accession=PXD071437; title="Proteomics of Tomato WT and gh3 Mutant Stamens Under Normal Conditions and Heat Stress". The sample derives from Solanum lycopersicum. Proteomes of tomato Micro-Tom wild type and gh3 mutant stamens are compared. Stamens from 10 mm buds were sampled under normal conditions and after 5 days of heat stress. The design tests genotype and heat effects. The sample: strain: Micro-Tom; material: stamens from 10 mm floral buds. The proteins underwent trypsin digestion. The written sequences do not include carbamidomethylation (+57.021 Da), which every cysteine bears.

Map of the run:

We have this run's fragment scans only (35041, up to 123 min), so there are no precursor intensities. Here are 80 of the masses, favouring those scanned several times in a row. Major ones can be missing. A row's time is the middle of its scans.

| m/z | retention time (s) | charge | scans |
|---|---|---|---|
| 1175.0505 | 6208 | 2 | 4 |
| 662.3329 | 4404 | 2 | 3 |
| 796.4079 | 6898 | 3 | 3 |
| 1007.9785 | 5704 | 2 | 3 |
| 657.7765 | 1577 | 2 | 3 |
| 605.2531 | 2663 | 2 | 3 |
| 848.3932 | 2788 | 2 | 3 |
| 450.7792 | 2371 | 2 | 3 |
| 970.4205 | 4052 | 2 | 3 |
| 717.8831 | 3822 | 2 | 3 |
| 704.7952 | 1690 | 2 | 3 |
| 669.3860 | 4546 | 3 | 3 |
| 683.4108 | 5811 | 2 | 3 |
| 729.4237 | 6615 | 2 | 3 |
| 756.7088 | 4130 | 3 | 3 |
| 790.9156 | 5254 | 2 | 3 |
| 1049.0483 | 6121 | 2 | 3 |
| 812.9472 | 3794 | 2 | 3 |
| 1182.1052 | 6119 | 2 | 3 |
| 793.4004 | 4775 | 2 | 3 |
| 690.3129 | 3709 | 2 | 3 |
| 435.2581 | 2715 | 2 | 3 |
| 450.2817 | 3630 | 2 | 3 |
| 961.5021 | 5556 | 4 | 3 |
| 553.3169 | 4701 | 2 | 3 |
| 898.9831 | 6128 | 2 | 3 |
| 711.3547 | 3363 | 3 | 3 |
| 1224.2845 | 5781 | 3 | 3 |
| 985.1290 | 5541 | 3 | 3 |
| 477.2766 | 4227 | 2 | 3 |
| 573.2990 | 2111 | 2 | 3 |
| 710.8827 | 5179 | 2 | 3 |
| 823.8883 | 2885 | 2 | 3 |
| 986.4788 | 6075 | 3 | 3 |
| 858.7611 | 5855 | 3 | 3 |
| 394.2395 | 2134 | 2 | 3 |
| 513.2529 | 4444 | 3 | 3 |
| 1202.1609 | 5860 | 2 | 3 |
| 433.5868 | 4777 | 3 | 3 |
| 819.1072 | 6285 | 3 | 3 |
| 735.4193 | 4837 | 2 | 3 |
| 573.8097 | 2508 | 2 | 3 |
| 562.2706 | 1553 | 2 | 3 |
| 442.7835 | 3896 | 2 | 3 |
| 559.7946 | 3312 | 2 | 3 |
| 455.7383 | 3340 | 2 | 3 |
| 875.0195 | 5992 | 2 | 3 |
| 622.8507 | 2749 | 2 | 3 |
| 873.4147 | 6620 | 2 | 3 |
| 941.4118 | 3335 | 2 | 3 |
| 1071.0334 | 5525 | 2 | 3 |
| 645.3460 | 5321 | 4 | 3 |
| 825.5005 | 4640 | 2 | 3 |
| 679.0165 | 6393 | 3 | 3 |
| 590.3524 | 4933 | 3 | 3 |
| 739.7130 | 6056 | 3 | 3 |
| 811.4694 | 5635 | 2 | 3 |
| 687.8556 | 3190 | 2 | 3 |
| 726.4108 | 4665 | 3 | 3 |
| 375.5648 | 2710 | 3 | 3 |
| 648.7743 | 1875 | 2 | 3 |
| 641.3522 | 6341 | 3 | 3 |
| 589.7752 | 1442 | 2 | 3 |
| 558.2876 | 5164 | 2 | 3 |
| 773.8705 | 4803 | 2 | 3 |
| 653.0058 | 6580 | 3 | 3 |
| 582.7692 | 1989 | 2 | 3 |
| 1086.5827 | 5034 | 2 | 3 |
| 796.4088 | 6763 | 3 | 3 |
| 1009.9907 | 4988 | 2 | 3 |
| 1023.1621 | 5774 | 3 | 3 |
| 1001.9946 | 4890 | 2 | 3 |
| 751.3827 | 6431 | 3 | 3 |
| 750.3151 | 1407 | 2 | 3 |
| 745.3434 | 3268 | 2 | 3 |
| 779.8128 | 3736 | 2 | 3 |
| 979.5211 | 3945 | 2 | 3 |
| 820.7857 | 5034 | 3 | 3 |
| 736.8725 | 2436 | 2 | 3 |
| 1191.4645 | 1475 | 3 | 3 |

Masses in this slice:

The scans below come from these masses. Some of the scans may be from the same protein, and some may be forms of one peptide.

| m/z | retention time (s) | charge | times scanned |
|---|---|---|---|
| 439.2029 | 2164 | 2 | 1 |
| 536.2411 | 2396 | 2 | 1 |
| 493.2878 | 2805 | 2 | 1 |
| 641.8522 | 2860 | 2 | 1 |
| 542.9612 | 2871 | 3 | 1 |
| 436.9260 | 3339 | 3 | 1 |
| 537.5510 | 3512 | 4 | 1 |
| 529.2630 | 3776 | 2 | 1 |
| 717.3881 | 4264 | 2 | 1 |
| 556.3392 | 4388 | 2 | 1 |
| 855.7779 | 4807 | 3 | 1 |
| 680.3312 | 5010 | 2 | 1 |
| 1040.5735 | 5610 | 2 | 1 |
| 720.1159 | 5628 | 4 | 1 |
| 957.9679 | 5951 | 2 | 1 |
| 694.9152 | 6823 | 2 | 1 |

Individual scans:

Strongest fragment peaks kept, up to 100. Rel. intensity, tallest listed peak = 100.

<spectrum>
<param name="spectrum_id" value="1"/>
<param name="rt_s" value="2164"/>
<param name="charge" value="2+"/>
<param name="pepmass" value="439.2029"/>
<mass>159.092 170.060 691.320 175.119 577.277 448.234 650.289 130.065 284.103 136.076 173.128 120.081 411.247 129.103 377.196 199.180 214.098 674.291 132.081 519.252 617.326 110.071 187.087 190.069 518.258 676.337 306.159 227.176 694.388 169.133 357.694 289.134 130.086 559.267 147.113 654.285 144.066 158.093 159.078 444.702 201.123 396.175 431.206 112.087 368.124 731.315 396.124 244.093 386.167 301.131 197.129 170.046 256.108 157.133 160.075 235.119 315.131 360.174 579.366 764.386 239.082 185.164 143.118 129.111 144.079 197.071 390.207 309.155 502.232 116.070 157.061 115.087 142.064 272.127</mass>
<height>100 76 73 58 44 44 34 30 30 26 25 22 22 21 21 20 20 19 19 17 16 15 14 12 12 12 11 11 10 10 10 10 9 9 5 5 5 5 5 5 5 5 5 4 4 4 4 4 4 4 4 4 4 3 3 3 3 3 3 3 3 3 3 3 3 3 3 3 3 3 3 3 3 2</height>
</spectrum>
Fragment matches: imm. W at 159.09; y6 at 691.32; y1 at 175.12; y5 at 577.28; y4 at 448.23; b2-NH3 at 284.10; y3 at 377.20; y6-NH3 at 674.29; y2 at 306.16; y2-NH3 at 289.13; y5-H2O at 559.27; y1-NH3 at 158.09; y4-NH3 at 431.21; imm. R-NH3 at 112.09; int(NE) at 244.09; int(NEAA) at 386.17; b2 at 301.13; int(NEA) at 315.13; y3-NH3 at 360.17; int(EAA) at 272.13
ID: WNEAAMR
Match confidence: 0.99
Protein: Uncharacterized protein (LOC101252256, A0A3Q7J365)

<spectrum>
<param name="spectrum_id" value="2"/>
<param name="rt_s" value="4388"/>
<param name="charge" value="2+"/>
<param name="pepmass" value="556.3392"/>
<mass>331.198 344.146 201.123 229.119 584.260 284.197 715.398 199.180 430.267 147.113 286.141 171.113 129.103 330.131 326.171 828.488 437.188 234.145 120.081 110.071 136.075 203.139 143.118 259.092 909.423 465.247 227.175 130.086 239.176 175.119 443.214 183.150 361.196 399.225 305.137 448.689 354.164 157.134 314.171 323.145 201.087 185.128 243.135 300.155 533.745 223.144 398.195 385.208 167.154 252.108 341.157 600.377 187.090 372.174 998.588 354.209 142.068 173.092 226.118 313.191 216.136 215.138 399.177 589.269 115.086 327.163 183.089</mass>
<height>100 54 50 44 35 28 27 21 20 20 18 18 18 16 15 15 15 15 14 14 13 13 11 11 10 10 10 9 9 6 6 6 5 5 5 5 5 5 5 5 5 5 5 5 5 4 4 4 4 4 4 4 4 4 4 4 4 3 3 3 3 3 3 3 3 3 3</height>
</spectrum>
Fragment matches: y3 at 331.20; b3 at 284.20; y7 at 715.40; y4 at 430.27; y1 at 147.11; int(DAV) at 286.14; b2 at 171.11; y1-H2O at 129.10; y8 at 828.49; y2 at 234.15; a2 at 143.12; y1-NH3 at 130.09; int(GLID) at 399.23; y3-NH3 at 314.17; int(IDA) at 300.16; int(DAVV) at 385.21; y6 at 600.38; y10 at 998.59; y3-H2O at 313.19; y2-H2O at 216.14
ID: LGLIDAVVPSK
Match confidence: 0.99
Protein: Uncharacterized protein (LOC101252256, A0A3Q7J365)

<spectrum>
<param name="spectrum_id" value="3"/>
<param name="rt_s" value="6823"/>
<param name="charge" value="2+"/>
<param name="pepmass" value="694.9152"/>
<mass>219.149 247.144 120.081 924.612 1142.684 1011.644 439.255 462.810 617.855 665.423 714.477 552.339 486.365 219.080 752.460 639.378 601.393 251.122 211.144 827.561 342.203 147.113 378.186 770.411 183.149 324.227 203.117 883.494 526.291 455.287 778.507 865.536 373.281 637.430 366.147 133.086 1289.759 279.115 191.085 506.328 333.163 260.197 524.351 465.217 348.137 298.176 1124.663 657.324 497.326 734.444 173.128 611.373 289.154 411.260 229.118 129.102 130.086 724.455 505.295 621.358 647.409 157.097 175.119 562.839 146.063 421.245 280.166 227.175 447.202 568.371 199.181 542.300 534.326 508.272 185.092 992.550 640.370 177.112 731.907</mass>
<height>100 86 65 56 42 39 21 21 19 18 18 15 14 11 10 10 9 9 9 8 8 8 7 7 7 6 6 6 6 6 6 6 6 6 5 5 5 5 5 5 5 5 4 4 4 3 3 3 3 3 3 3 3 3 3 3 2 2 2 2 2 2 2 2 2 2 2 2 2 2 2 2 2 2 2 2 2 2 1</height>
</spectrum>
Fragment matches: a2 at 219.15; b2 at 247.14; imm. F at 120.08; y8 at 924.61; y10 at 1142.68; y9 at 1011.64; int(PLLD) at 439.26; y8^2 at 462.81; int(PLLDLL) at 665.42; y6 at 714.48; int(PLLDL) at 552.34; y4 at 486.37; int(MS) at 219.08; y5 at 601.39; int(FM-CO) at 251.12; int(PL) at 211.14; y7 at 827.56; int(LLD) at 342.20; y1 at 147.11; b3 at 378.19; int(PL-CO) at 183.15; int(PLL) at 324.23; int(LLDL) at 455.29; y3 at 373.28; int(FMS) at 366.15; y11 at 1289.76; int(FM) at 279.12; int(MS-CO) at 191.09; y9^2 at 506.33; y2 at 260.20; b4 at 465.22; int(FMS-H2O) at 348.14; int(SPL) at 298.18; y9-H2O^2 at 497.33; int(SPLL) at 411.26; int(LD) at 229.12; y1-H2O at 129.10; y1-NH3 at 130.09; int(SP-CO) at 157.10; y10-H2O^2 at 562.84; int(SPL-H2O) at 280.17; int(LL) at 227.18; b4-H2O at 447.20; int(LL-CO) at 199.18; int(SP) at 185.09
ID: VFMSPLLDLLIK
Match confidence: 0.99
Protein: Uncharacterized protein (LOC101252256, A0A3Q7J365)

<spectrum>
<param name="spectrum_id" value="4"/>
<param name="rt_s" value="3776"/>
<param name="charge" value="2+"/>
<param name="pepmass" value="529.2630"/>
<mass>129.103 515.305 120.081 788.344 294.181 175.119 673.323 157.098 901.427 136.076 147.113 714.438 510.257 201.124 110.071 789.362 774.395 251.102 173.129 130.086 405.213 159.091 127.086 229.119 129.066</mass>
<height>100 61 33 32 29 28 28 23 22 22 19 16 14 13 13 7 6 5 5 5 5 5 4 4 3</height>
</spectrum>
Fragment matches: a2 at 129.10; imm. F at 120.08; y6 at 788.34; y2 at 294.18; y5 at 673.32; b2 at 157.10; y7 at 901.43; imm. Y at 136.08; y1 at 147.11; y4 at 510.26; int(LD-CO) at 201.12; int(YS) at 251.10; y1-NH3 at 130.09; y3-H2O at 405.21; int(LD) at 229.12
ID: GVLDYSEFK
Match confidence: 0.99
Protein: Uncharacterized protein (LOC101252256, A0A3Q7J365)

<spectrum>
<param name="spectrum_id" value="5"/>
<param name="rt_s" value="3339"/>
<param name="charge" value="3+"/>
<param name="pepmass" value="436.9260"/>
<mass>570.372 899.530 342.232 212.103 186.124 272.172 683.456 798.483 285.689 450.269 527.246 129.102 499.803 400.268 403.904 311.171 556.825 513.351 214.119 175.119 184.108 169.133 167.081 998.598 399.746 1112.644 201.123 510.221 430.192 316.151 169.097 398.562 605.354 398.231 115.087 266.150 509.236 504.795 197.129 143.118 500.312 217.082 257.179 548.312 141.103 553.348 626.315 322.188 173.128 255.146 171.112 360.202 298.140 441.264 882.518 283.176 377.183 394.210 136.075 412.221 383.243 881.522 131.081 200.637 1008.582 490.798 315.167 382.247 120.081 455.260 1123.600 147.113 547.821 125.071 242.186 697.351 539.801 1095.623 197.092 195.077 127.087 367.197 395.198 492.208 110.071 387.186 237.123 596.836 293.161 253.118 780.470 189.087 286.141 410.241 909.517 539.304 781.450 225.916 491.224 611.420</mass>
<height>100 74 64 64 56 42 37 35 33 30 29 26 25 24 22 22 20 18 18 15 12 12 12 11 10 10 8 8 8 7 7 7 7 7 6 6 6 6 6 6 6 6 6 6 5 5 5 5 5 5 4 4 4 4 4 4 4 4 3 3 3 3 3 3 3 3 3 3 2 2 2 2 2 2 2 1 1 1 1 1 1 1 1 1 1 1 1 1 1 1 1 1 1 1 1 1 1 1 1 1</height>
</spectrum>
Fragment matches: y5 at 570.37; y8 at 899.53; y6^2 at 342.23; int(PN) at 212.10; int(NV-CO) at 186.12; y2 at 272.17; y6 at 683.46; y7 at 798.48; y5^2 at 285.69; y8^2 at 450.27; int(PNVTD) at 527.25; y9^2 at 499.80; y3 at 400.27; y11^3 at 403.90; b3 at 311.17; y10^2 at 556.83; y4 at 513.35; int(NV) at 214.12; y1 at 175.12; int(PN-CO) at 184.11; a2 at 169.13; y9 at 998.60; y7^2 at 399.75; y10 at 1112.64; int(VT) at 201.12; int(NVTD) at 430.19; int(VTD) at 316.15; y11^2 at 605.35; b2 at 197.13; int(IG-CO) at 143.12; int(TD) at 217.08; y4^2 at 257.18; y10-NH3^2 at 548.31; y5-NH3 at 553.35; b6 at 626.32; int(VT-CO) at 173.13; y2-NH3 at 255.15; int(IG) at 171.11; int(VTD-H2O) at 298.14; y8-H2O^2 at 441.26; a3 at 283.18; int(PNVT) at 412.22; y3-NH3 at 383.24; y8-H2O at 881.52; y3^2 at 200.64; y9-H2O^2 at 490.80; int(NVT) at 315.17; a4 at 382.25; y10-H2O^2 at 547.82; int(LK) at 242.19; y10-NH3 at 1095.62; int(TDIG) at 387.19; y11-NH3^2 at 596.84; b3-H2O at 293.16; y7-H2O at 780.47; int(TD-CO) at 189.09; int(DIG) at 286.14; b4 at 410.24; y7-NH3 at 781.45
ID: VPNVTDIGLKPR
Match confidence: 0.99
Protein: Uncharacterized protein (LOC101252256, A0A3Q7J365)

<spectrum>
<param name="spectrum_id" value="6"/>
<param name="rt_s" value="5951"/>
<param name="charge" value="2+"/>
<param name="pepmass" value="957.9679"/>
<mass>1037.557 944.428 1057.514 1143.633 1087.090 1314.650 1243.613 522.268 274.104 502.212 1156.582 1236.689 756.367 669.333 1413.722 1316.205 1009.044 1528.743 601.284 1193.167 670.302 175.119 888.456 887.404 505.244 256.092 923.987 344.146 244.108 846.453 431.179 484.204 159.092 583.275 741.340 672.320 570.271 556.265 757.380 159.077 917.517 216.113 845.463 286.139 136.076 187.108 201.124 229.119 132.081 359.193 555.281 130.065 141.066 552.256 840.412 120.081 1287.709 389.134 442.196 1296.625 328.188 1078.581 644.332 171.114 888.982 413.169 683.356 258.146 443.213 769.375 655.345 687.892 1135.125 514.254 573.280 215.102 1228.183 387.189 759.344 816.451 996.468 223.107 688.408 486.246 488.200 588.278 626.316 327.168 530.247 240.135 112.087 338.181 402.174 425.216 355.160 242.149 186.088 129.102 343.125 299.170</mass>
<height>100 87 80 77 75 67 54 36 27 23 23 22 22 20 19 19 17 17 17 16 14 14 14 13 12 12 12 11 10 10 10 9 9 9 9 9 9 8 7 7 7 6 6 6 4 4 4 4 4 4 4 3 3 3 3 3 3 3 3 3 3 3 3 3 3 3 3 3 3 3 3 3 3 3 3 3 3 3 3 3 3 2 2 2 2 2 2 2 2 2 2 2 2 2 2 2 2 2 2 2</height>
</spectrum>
Fragment matches: y8 at 944.43; y9 at 1057.51; y12 at 1314.65; y11 at 1243.61; y4 at 522.27; b3 at 274.10; b5 at 502.21; y10 at 1156.58; y6 at 756.37; y5 at 669.33; y13 at 1413.72; y14 at 1528.74; b6 at 601.28; y1 at 175.12; y7 at 887.40; y4-NH3 at 505.24; b3-H2O at 256.09; int(DLD) at 344.15; int(SDLD) at 431.18; b5-H2O at 484.20; b6-H2O at 583.28; b8-H2O at 741.34; b7 at 672.32; b2 at 159.08; int(DVA) at 286.14; imm. Y at 136.08; int(SV) at 187.11; int(DL-CO) at 201.12; int(DL) at 229.12; a4 at 359.19; b2-H2O at 141.07; b9-H2O at 840.41; imm. F at 120.08; y12-H2O at 1296.63; int(LDV) at 328.19; int(VA) at 171.11; int(VAS) at 258.15; int(DLDV) at 443.21; int(DV) at 215.10; b4 at 387.19; b8 at 759.34; int(VAS-H2O) at 240.14; imm. R-NH3 at 112.09; y2 at 338.18; y3 at 425.22
ID: ASDLDVASVLGMSFPSYR
Match confidence: 0.99
Protein: Uncharacterized protein (LOC101252256, A0A3Q7J365)

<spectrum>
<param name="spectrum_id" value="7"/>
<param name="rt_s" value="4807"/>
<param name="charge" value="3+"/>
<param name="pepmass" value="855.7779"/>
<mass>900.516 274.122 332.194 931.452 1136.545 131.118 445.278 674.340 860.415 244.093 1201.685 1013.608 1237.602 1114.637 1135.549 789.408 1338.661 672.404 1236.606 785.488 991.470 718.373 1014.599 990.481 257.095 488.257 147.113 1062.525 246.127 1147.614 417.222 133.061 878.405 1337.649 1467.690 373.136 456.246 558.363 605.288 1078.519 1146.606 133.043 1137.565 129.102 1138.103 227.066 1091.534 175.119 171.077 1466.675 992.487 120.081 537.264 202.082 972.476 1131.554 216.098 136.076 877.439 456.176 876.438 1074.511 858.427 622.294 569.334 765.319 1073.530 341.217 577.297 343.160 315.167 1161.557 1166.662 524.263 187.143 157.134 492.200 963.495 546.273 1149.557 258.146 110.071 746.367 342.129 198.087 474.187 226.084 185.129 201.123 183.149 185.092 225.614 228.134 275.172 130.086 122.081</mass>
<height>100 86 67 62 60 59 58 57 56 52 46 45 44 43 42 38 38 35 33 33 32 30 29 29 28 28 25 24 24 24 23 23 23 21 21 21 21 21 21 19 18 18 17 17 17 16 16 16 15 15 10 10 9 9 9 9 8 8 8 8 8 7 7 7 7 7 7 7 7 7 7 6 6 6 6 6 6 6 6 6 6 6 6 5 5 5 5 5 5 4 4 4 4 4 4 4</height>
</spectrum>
Fragment matches: y8 at 900.52; b2 at 274.12; y3 at 332.19; y4 at 445.28; y11 at 1201.69; y9 at 1013.61; y6 at 672.40; y7 at 785.49; int(PPHCIL) at 718.37; y1 at 147.11; b9 at 1062.53; a2 at 246.13; b7 at 878.41; int(IDLN) at 456.25; y5 at 558.36; b5 at 605.29; y21^2 at 1146.61; imm. C(cam) at 133.04; b21-NH3^2 at 1137.57; y1-H2O at 129.10; y21-NH3^2 at 1138.10; b10-H2O at 1131.55; b6 at 765.32; int(LNI) at 341.22; a5 at 577.30; int(DLN) at 343.16; y3-NH3 at 315.17; int(HCIL) at 524.26; int(CPPH) at 492.20; b10 at 1149.56; y2-NH3 at 258.15; imm. H at 110.07; y2 at 275.17; y1-NH3 at 130.09
ID: ICPPHCILASNTSTIDLNIIGQK
Match confidence: 0.99
Protein: Uncharacterized protein (LOC101252256, A0A3Q7J365)

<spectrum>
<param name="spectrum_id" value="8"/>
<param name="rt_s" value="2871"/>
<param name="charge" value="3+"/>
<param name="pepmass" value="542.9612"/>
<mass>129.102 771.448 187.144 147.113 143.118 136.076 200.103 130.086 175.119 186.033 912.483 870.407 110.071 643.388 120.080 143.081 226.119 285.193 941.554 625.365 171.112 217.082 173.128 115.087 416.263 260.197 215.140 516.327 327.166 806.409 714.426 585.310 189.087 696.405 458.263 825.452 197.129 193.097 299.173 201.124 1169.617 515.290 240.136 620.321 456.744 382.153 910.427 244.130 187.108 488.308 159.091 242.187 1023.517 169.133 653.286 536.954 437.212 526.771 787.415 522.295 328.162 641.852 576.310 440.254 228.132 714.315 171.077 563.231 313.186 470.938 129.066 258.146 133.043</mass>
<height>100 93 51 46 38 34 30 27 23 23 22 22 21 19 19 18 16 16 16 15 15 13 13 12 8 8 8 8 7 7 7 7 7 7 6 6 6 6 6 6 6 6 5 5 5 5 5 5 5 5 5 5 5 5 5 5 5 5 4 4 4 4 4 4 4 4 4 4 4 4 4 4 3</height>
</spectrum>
Fragment matches: y1-H2O at 129.10; y1 at 147.11; y1-NH3 at 130.09; y8 at 912.48; imm. H at 110.07; y5 at 625.37; b2 at 217.08; y2 at 260.20; b3-H2O at 327.17; y11^2 at 585.31; a2 at 189.09; y6 at 696.41; b4 at 458.26; y7 at 825.45; y11 at 1169.62; b5 at 515.29; y8^2 at 456.74; y4 at 488.31; y2-H2O at 242.19; prec-H2O^3 at 536.95; int(AHEV) at 437.21; y12^2 at 641.85; y11-H2O^2 at 576.31; b4-H2O at 440.25; y5^2 at 313.19; y13^3 at 470.94; b5^2 at 258.15
ID: TDKIGSLSEAHEVLK
Match confidence: 0.99
Protein: Uncharacterized protein (LOC101252256, A0A3Q7J365)
Probably co-isolated: AAGIGAVQAVAR (2+), giving b2 at 143.08; y1 at 175.12; b3 at 200.10; y4 at 416.26; y6 at 643.39; y7 at 714.43; y8 at 771.45; y10 at 941.55

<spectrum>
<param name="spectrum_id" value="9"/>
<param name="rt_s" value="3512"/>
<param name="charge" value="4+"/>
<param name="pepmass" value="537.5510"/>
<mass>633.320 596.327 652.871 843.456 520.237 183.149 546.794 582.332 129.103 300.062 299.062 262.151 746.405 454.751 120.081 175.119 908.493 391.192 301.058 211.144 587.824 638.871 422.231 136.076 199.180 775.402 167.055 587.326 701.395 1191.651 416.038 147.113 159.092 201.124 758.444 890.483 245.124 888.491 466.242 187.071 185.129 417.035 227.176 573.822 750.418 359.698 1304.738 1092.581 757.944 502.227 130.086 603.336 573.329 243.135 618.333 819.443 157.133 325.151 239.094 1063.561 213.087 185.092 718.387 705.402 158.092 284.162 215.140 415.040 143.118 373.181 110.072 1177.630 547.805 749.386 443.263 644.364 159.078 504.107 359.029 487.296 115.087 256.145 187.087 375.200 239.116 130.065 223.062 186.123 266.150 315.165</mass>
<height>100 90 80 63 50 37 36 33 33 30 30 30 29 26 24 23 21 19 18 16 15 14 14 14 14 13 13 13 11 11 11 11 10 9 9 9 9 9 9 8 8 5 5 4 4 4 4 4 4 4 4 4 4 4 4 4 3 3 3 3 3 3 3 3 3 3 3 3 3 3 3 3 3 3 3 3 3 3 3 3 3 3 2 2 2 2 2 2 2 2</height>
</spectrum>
Fragment matches: y5 at 633.32; b11^2 at 596.33; b12^2 at 652.87; y7 at 843.46; y4 at 520.24; int(LP-CO) at 183.15; b10^2 at 546.79; y2 at 262.15; y6 at 746.41; b8^2 at 454.75; y1 at 175.12; b8 at 908.49; y3 at 391.19; int(LP) at 211.14; b11-H2O^2 iso1 at 587.82; y7^2 at 422.23; int(II-CO) at 199.18; b11-H2O^2 at 587.33; b13^2 at 701.40; b11 at 1191.65; b8-H2O at 890.48; y2-NH3 at 245.12; int(PRPD) at 466.24; int(GE) at 187.07; int(II) at 227.18; b12 at 1304.74; b10 at 1092.58; b14^2 at 757.94; y4-H2O at 502.23; int(IE) at 243.14; int(PD) at 213.09; int(PS) at 185.09; y1-NH3 at 158.09; int(PSV) at 284.16; int(IE-CO) at 215.14; y3-H2O at 373.18; b4 at 443.26; b12-NH3^2 at 644.36; int(GE-CO) at 159.08; b2 at 186.12; int(PSV-H2O) at 266.15; b3 at 315.17
ID: KGEKPRPDPSVLPIIEESR
Match confidence: 0.99
Protein: Uncharacterized protein (LOC101252256, A0A3Q7J365)

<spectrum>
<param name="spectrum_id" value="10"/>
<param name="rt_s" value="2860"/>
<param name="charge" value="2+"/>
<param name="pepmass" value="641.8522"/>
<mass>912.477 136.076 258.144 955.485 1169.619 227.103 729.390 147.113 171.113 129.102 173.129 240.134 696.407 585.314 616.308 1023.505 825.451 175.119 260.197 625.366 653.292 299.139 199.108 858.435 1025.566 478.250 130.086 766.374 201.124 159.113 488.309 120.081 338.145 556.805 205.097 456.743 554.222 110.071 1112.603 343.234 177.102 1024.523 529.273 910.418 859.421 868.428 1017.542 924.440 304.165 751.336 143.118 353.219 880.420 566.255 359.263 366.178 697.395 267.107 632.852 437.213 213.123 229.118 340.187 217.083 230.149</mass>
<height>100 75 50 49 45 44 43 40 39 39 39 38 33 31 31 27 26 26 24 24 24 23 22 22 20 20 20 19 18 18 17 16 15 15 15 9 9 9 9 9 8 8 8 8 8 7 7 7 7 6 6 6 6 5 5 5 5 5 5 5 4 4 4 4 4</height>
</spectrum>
Relative to scan 8, this peptide measures about 344.17 Da lighter. Recurring here: scan 8's y4, y5, y6, y7, y8, y8^2, y11 and y11^2. Shifted by that mass: that scan's b5 to 171.11 (b2 here).
Fragment matches: y8 at 912.48; b3 at 258.14; y11 at 1169.62; y1 at 147.11; b2 at 171.11; y1-H2O at 129.10; int(SL-CO) at 173.13; b3-H2O at 240.13; y6 at 696.41; y11^2 at 585.31; b10 at 1023.51; y7 at 825.45; y2 at 260.20; y5 at 625.37; y9 at 1025.57; y1-NH3 at 130.09; int(SL) at 201.12; y4 at 488.31; int(EAH) at 338.15; y10^2 at 556.81; y8^2 at 456.74; imm. H at 110.07; y10 at 1112.60; b9 at 924.44; a2 at 143.12; b4-H2O at 353.22; y3 at 359.26; int(HEV) at 366.18; int(HE) at 267.11; prec-H2O^2 at 632.85; int(AHEV) at 437.21; int(EV) at 229.12; y6-NH3^2 at 340.19; int(SE) at 217.08; a3 at 230.15
ID: IGSLSEAHEVLK
Match confidence: 0.99
Protein: Uncharacterized protein (LOC101252256, A0A3Q7J365)

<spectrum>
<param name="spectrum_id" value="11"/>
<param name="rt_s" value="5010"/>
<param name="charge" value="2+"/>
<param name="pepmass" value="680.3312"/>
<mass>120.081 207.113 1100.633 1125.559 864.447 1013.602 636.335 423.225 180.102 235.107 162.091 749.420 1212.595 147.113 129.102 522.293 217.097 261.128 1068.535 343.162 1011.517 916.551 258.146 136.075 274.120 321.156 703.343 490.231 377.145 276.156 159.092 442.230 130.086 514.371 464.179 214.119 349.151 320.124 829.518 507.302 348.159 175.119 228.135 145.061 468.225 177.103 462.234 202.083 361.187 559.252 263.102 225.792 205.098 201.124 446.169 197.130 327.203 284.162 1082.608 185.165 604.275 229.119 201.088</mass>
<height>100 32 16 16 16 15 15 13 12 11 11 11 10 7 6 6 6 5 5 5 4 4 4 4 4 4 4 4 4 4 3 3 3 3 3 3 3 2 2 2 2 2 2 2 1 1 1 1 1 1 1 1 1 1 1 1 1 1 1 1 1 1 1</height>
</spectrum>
Fragment matches: imm. F at 120.08; a2 at 207.11; y10 at 1125.56; y7 at 864.45; y5 at 636.34; y3 at 423.23; b2 at 235.11; y6 at 749.42; y11 at 1212.60; y1 at 147.11; y1-H2O at 129.10; y4 at 522.29; b2-H2O at 217.10; y9 at 1068.54; int(DIN) at 343.16; y8 at 1011.52; y2-H2O at 258.15; b3-H2O at 274.12; a4 at 321.16; int(FDIN) at 490.23; int(GGFD) at 377.15; y2 at 276.16; int(DINV) at 442.23; y1-NH3 at 130.09; int(NV) at 214.12; b4 at 349.15; int(GFD) at 320.12; int(IN) at 228.14; int(SG) at 145.06; int(GF-CO) at 177.10; int(SGG) at 202.08; int(NVF) at 361.19; int(FD) at 263.10; int(GF) at 205.10; int(DI-CO) at 201.12; int(INV) at 327.20; int(DI) at 229.12
ID: FSGGFDINVFEK
Match confidence: 0.99
Protein: Uncharacterized protein (LOC101252256, A0A3Q7J365)

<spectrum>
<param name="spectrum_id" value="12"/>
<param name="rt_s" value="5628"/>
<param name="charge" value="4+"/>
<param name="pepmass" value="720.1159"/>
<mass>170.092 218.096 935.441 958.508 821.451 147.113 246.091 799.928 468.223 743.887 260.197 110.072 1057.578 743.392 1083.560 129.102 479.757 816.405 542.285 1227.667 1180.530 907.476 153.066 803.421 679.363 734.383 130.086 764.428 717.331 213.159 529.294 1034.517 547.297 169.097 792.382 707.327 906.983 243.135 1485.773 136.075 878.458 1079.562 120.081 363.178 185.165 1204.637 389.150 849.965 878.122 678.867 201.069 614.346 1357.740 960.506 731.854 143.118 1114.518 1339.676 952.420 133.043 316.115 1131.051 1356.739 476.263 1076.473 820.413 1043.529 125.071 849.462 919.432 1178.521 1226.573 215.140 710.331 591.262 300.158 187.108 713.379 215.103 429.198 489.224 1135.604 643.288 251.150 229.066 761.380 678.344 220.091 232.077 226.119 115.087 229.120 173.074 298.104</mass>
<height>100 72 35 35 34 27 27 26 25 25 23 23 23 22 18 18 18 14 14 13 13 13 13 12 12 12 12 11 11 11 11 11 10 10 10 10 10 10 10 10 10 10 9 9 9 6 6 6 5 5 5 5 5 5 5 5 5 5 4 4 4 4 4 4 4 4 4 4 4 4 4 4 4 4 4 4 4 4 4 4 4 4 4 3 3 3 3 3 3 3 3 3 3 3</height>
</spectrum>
Fragment matches: a2 at 218.10; y9 at 958.51; y8 at 821.45; y1 at 147.11; b2 at 246.09; y15^2 at 799.93; y14^2 iso1 at 743.89; y2 at 260.20; imm. H at 110.07; y10 at 1057.58; y14^2 at 743.39; y1-H2O at 129.10; y9^2 at 479.76; y12 at 1227.67; b10 at 1180.53; y14-H2O^2 at 734.38; y1-NH3 at 130.09; y7 at 764.43; int(VI) at 213.16; y10^2 at 529.29; y19-H2O^2 at 1034.52; int(PQHLA) at 547.30; b7 at 792.38; int(PQHLAC) at 707.33; y17^2 at 906.98; int(IE) at 243.14; y14 at 1485.77; imm. Y at 136.08; y24^3 iso1 at 878.46; int(PQH) at 363.18; int(VI-CO) at 185.17; int(CLD) at 389.15; y16^2 iso1 at 849.97; y24^3 at 878.12; y13^2 at 678.87; y12^2 at 614.35; y13 iso1 at 1357.74; y13-NH3 at 1339.68; b8 at 952.42; imm. C(cam) at 133.04; int(EEG) at 316.12; y13 at 1356.74; int(PQHL) at 476.26; y19^2 at 1043.53; y16^2 at 849.46; int(IE-CO) at 215.14; int(EGI) at 300.16; int(DV-CO) at 187.11; int(DV) at 215.10; int(IEEG) at 429.20; y21^2 at 1135.60; int(HL) at 251.15; b2-NH3 at 229.07; int(AC) at 232.08; int(PQ) at 226.12; int(LD) at 229.12; int(EEG-H2O) at 298.10
ID: NMPQHLACLDVIEEGIVHGGYNGILK
Match confidence: 0.99
Protein: Uncharacterized protein (LOC101252256, A0A3Q7J365)

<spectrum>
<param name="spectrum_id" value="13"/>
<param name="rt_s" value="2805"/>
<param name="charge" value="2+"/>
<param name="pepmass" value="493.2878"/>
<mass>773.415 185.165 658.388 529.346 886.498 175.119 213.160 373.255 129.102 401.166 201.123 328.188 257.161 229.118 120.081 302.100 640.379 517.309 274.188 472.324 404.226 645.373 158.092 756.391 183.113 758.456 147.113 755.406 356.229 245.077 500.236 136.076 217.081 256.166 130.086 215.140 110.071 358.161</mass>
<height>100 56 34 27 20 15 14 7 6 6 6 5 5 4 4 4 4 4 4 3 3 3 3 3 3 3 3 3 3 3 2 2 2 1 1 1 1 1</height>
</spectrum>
Fragment matches: y7 at 773.42; a2 at 185.17; y6 at 658.39; y5 at 529.35; y8 at 886.50; y1 at 175.12; b2 at 213.16; y3 at 373.26; int(DEGV) at 401.17; int(LD-CO) at 201.12; b3 at 328.19; y2-NH3 at 257.16; int(LD) at 229.12; int(DEG) at 302.10; y6-H2O at 640.38; y2 at 274.19; y4 at 472.32; y1-NH3 at 158.09; y7-NH3 at 756.39; y7-H2O at 755.41; y3-NH3 at 356.23; int(DE) at 245.08; int(DE-CO) at 217.08; int(GVV) at 256.17; int(LDE) at 358.16
ID: VLDEGVVVR
Match confidence: 0.99
Protein: Uncharacterized protein (LOC101252256, A0A3Q7J365)

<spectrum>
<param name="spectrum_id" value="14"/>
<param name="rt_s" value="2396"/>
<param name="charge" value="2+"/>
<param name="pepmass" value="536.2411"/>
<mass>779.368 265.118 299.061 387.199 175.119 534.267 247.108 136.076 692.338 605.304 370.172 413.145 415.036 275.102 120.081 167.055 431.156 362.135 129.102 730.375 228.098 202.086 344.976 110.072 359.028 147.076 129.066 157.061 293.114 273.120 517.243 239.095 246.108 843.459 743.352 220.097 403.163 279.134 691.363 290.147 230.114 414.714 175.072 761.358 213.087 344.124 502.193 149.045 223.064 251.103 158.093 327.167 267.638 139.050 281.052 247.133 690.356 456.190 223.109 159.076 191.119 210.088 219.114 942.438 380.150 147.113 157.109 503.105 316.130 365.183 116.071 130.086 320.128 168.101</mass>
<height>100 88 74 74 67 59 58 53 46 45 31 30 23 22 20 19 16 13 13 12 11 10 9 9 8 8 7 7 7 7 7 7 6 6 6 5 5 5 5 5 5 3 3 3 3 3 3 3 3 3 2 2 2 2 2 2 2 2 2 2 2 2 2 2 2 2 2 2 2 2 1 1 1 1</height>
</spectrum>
Fragment matches: y7 at 779.37; a2 at 265.12; y3 at 387.20; y1 at 175.12; y4 at 534.27; imm. Y at 136.08; y6 at 692.34; y5 at 605.30; y3-NH3 at 370.17; b2-H2O at 275.10; imm. F at 120.08; b3-H2O at 362.14; int(SSA-H2O) at 228.10; int(SS-CO) at 147.08; int(SS-H2O) at 157.06; b2 at 293.11; y2-NH3 at 273.12; y4-NH3 at 517.24; int(SSA) at 246.11; y2 at 290.15; int(SS) at 175.07; y7-H2O at 761.36; int(PD) at 213.09; int(YS) at 251.10; y1-NH3 at 158.09; y4^2 at 267.64; int(YS-CO) at 223.11; int(SA) at 159.08; int(AF-CO) at 191.12; int(AF) at 219.11; y8 at 942.44; b3 at 380.15; y1-H2O at 157.11
ID: EYSSAFPDR
Match confidence: 0.99
Protein: Uncharacterized protein (LOC101252256, A0A3Q7J365)

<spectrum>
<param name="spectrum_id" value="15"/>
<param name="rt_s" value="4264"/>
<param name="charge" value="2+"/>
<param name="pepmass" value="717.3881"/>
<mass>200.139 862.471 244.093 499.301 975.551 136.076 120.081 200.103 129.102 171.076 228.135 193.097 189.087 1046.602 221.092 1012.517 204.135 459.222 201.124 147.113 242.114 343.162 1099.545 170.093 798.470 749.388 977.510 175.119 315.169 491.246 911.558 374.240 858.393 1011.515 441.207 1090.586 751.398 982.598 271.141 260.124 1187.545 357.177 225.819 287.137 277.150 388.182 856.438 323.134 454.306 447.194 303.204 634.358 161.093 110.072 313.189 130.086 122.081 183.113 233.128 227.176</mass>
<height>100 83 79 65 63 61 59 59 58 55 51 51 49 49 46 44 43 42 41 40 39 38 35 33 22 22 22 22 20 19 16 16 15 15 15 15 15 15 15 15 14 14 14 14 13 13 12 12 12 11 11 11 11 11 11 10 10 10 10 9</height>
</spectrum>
Fragment matches: y8 at 862.47; y9 at 975.55; y1-H2O at 129.10; b2-H2O at 171.08; int(AVG) at 228.14; b2 at 189.09; y10 at 1046.60; y2 at 204.14; b5 at 459.22; y1 at 147.11; b3-H2O at 242.11; y8-CH4SO at 798.47; y7 at 749.39; y9-CH4SO at 911.56; y4 at 374.24; b5-H2O at 441.21; y10-CH4SO at 982.60; int(AQA) at 271.14; b3 at 260.12; int(SAQ) at 287.14; b4 at 388.18; int(DLM[Oxidation]A) at 447.19; y3 at 303.20; y6 at 634.36; a2 at 161.09; int(QAI) at 313.19; y1-NH3 at 130.09
ID: TSAQAILDLM[Oxidation]AVGK
Match confidence: 0.99
Protein: Uncharacterized protein (LOC101252256, A0A3Q7J365)

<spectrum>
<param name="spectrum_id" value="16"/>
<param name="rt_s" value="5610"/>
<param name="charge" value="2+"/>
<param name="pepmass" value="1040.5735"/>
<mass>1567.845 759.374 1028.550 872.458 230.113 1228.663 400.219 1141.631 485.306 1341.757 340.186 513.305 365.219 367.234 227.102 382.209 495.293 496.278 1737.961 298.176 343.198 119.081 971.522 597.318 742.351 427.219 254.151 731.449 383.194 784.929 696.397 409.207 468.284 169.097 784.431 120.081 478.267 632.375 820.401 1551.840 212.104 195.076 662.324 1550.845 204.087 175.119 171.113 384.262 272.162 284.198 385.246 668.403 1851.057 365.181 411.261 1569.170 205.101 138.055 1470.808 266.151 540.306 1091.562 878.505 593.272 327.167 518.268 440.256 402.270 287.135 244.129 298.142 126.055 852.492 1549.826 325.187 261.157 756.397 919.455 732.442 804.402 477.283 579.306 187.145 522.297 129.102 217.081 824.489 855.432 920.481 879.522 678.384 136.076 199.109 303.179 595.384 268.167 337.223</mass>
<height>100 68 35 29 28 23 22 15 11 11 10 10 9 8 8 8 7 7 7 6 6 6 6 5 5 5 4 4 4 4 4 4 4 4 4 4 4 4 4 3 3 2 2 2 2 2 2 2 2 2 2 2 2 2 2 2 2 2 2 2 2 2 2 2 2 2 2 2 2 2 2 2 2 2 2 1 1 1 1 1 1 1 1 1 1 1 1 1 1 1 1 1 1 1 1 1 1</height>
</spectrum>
Fragment matches: y16 at 1567.85; y8 at 759.37; y11 at 1028.55; y9 at 872.46; b2 at 230.11; y13 at 1228.66; b4 at 400.22; y12 at 1141.63; a5 at 485.31; y14 at 1341.76; int(LPE) at 340.19; b5 at 513.31; int(GVLP) at 367.23; int(PE) at 227.10; b4-H2O at 382.21; b5-H2O at 495.29; b5-NH3 at 496.28; y18 at 1737.96; b3 at 343.20; y10 at 971.52; y8-NH3 at 742.35; int(PELS) at 427.22; b4-NH3 at 383.19; y16^2 iso1 at 784.93; y16^2 at 784.43; b2-H2O at 212.10; y7 at 662.32; y1 at 175.12; int(LG) at 171.11; int(LGL) at 284.20; y19 at 1851.06; y15 at 1470.81; int(PELSL) at 540.31; y5 at 518.27; int(GTQ) at 287.14; b8 at 852.49; y16-H2O at 1549.83; b3-H2O at 325.19; a8 at 824.49; y9-NH3 at 855.43; int(PE-CO) at 199.11; y2 at 303.18; int(GLP) at 268.17
ID: TQLGLPELSLGVLPGSGGTQR
Match confidence: 0.99
Protein: Uncharacterized protein (LOC101252256, A0A3Q7J365)

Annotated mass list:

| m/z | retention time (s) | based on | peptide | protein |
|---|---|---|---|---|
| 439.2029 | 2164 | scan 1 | WNEAAMR | Uncharacterized protein (A0A3Q7J365) |
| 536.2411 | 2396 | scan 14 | EYSSAFPDR | Uncharacterized protein (A0A3Q7J365) |
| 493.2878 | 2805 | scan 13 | VLDEGVVVR | Uncharacterized protein (A0A3Q7J365) |
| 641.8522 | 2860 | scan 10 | IGSLSEAHEVLK | Uncharacterized protein (A0A3Q7J365) |
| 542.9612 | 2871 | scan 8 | TDKIGSLSEAHEVLK | Uncharacterized protein (A0A3Q7J365) |
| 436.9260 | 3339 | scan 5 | VPNVTDIGLKPR | Uncharacterized protein (A0A3Q7J365) |
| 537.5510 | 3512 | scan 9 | KGEKPRPDPSVLPIIEESR | Uncharacterized protein (A0A3Q7J365) |
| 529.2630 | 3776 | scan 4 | GVLDYSEFK | Uncharacterized protein (A0A3Q7J365) |
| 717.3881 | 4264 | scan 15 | TSAQAILDLM[Oxidation]AVGK | Uncharacterized protein (A0A3Q7J365) |
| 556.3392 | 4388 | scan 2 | LGLIDAVVPSK | Uncharacterized protein (A0A3Q7J365) |
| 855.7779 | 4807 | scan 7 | ICPPHCILASNTSTIDLNIIGQK | Uncharacterized protein (A0A3Q7J365) |
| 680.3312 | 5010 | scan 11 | FSGGFDINVFEK | Uncharacterized protein (A0A3Q7J365) |
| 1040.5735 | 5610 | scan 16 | TQLGLPELSLGVLPGSGGTQR | Uncharacterized protein (A0A3Q7J365) |
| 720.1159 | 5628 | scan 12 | NMPQHLACLDVIEEGIVHGGYNGILK | Uncharacterized protein (A0A3Q7J365) |
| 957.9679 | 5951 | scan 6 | ASDLDVASVLGMSFPSYR | Uncharacterized protein (A0A3Q7J365) |
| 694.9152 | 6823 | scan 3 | VFMSPLLDLLIK | Uncharacterized protein (A0A3Q7J365) |

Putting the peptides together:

- Scans 1, 2, 3, 4, 5, 6, 7, 8, 9, 10, 11, 12, 13, 14, 15 and 16: 16 peptides of Uncharacterized protein (LOC101252256, A0A3Q7J365). These scans cover residues 40-46, 61-72, 129-149, 177-187, 214-228, 240-265, 295-306, 378-386, 412-434, 464-477, 549-569, 586-604 and 638-664 of its 724 residues.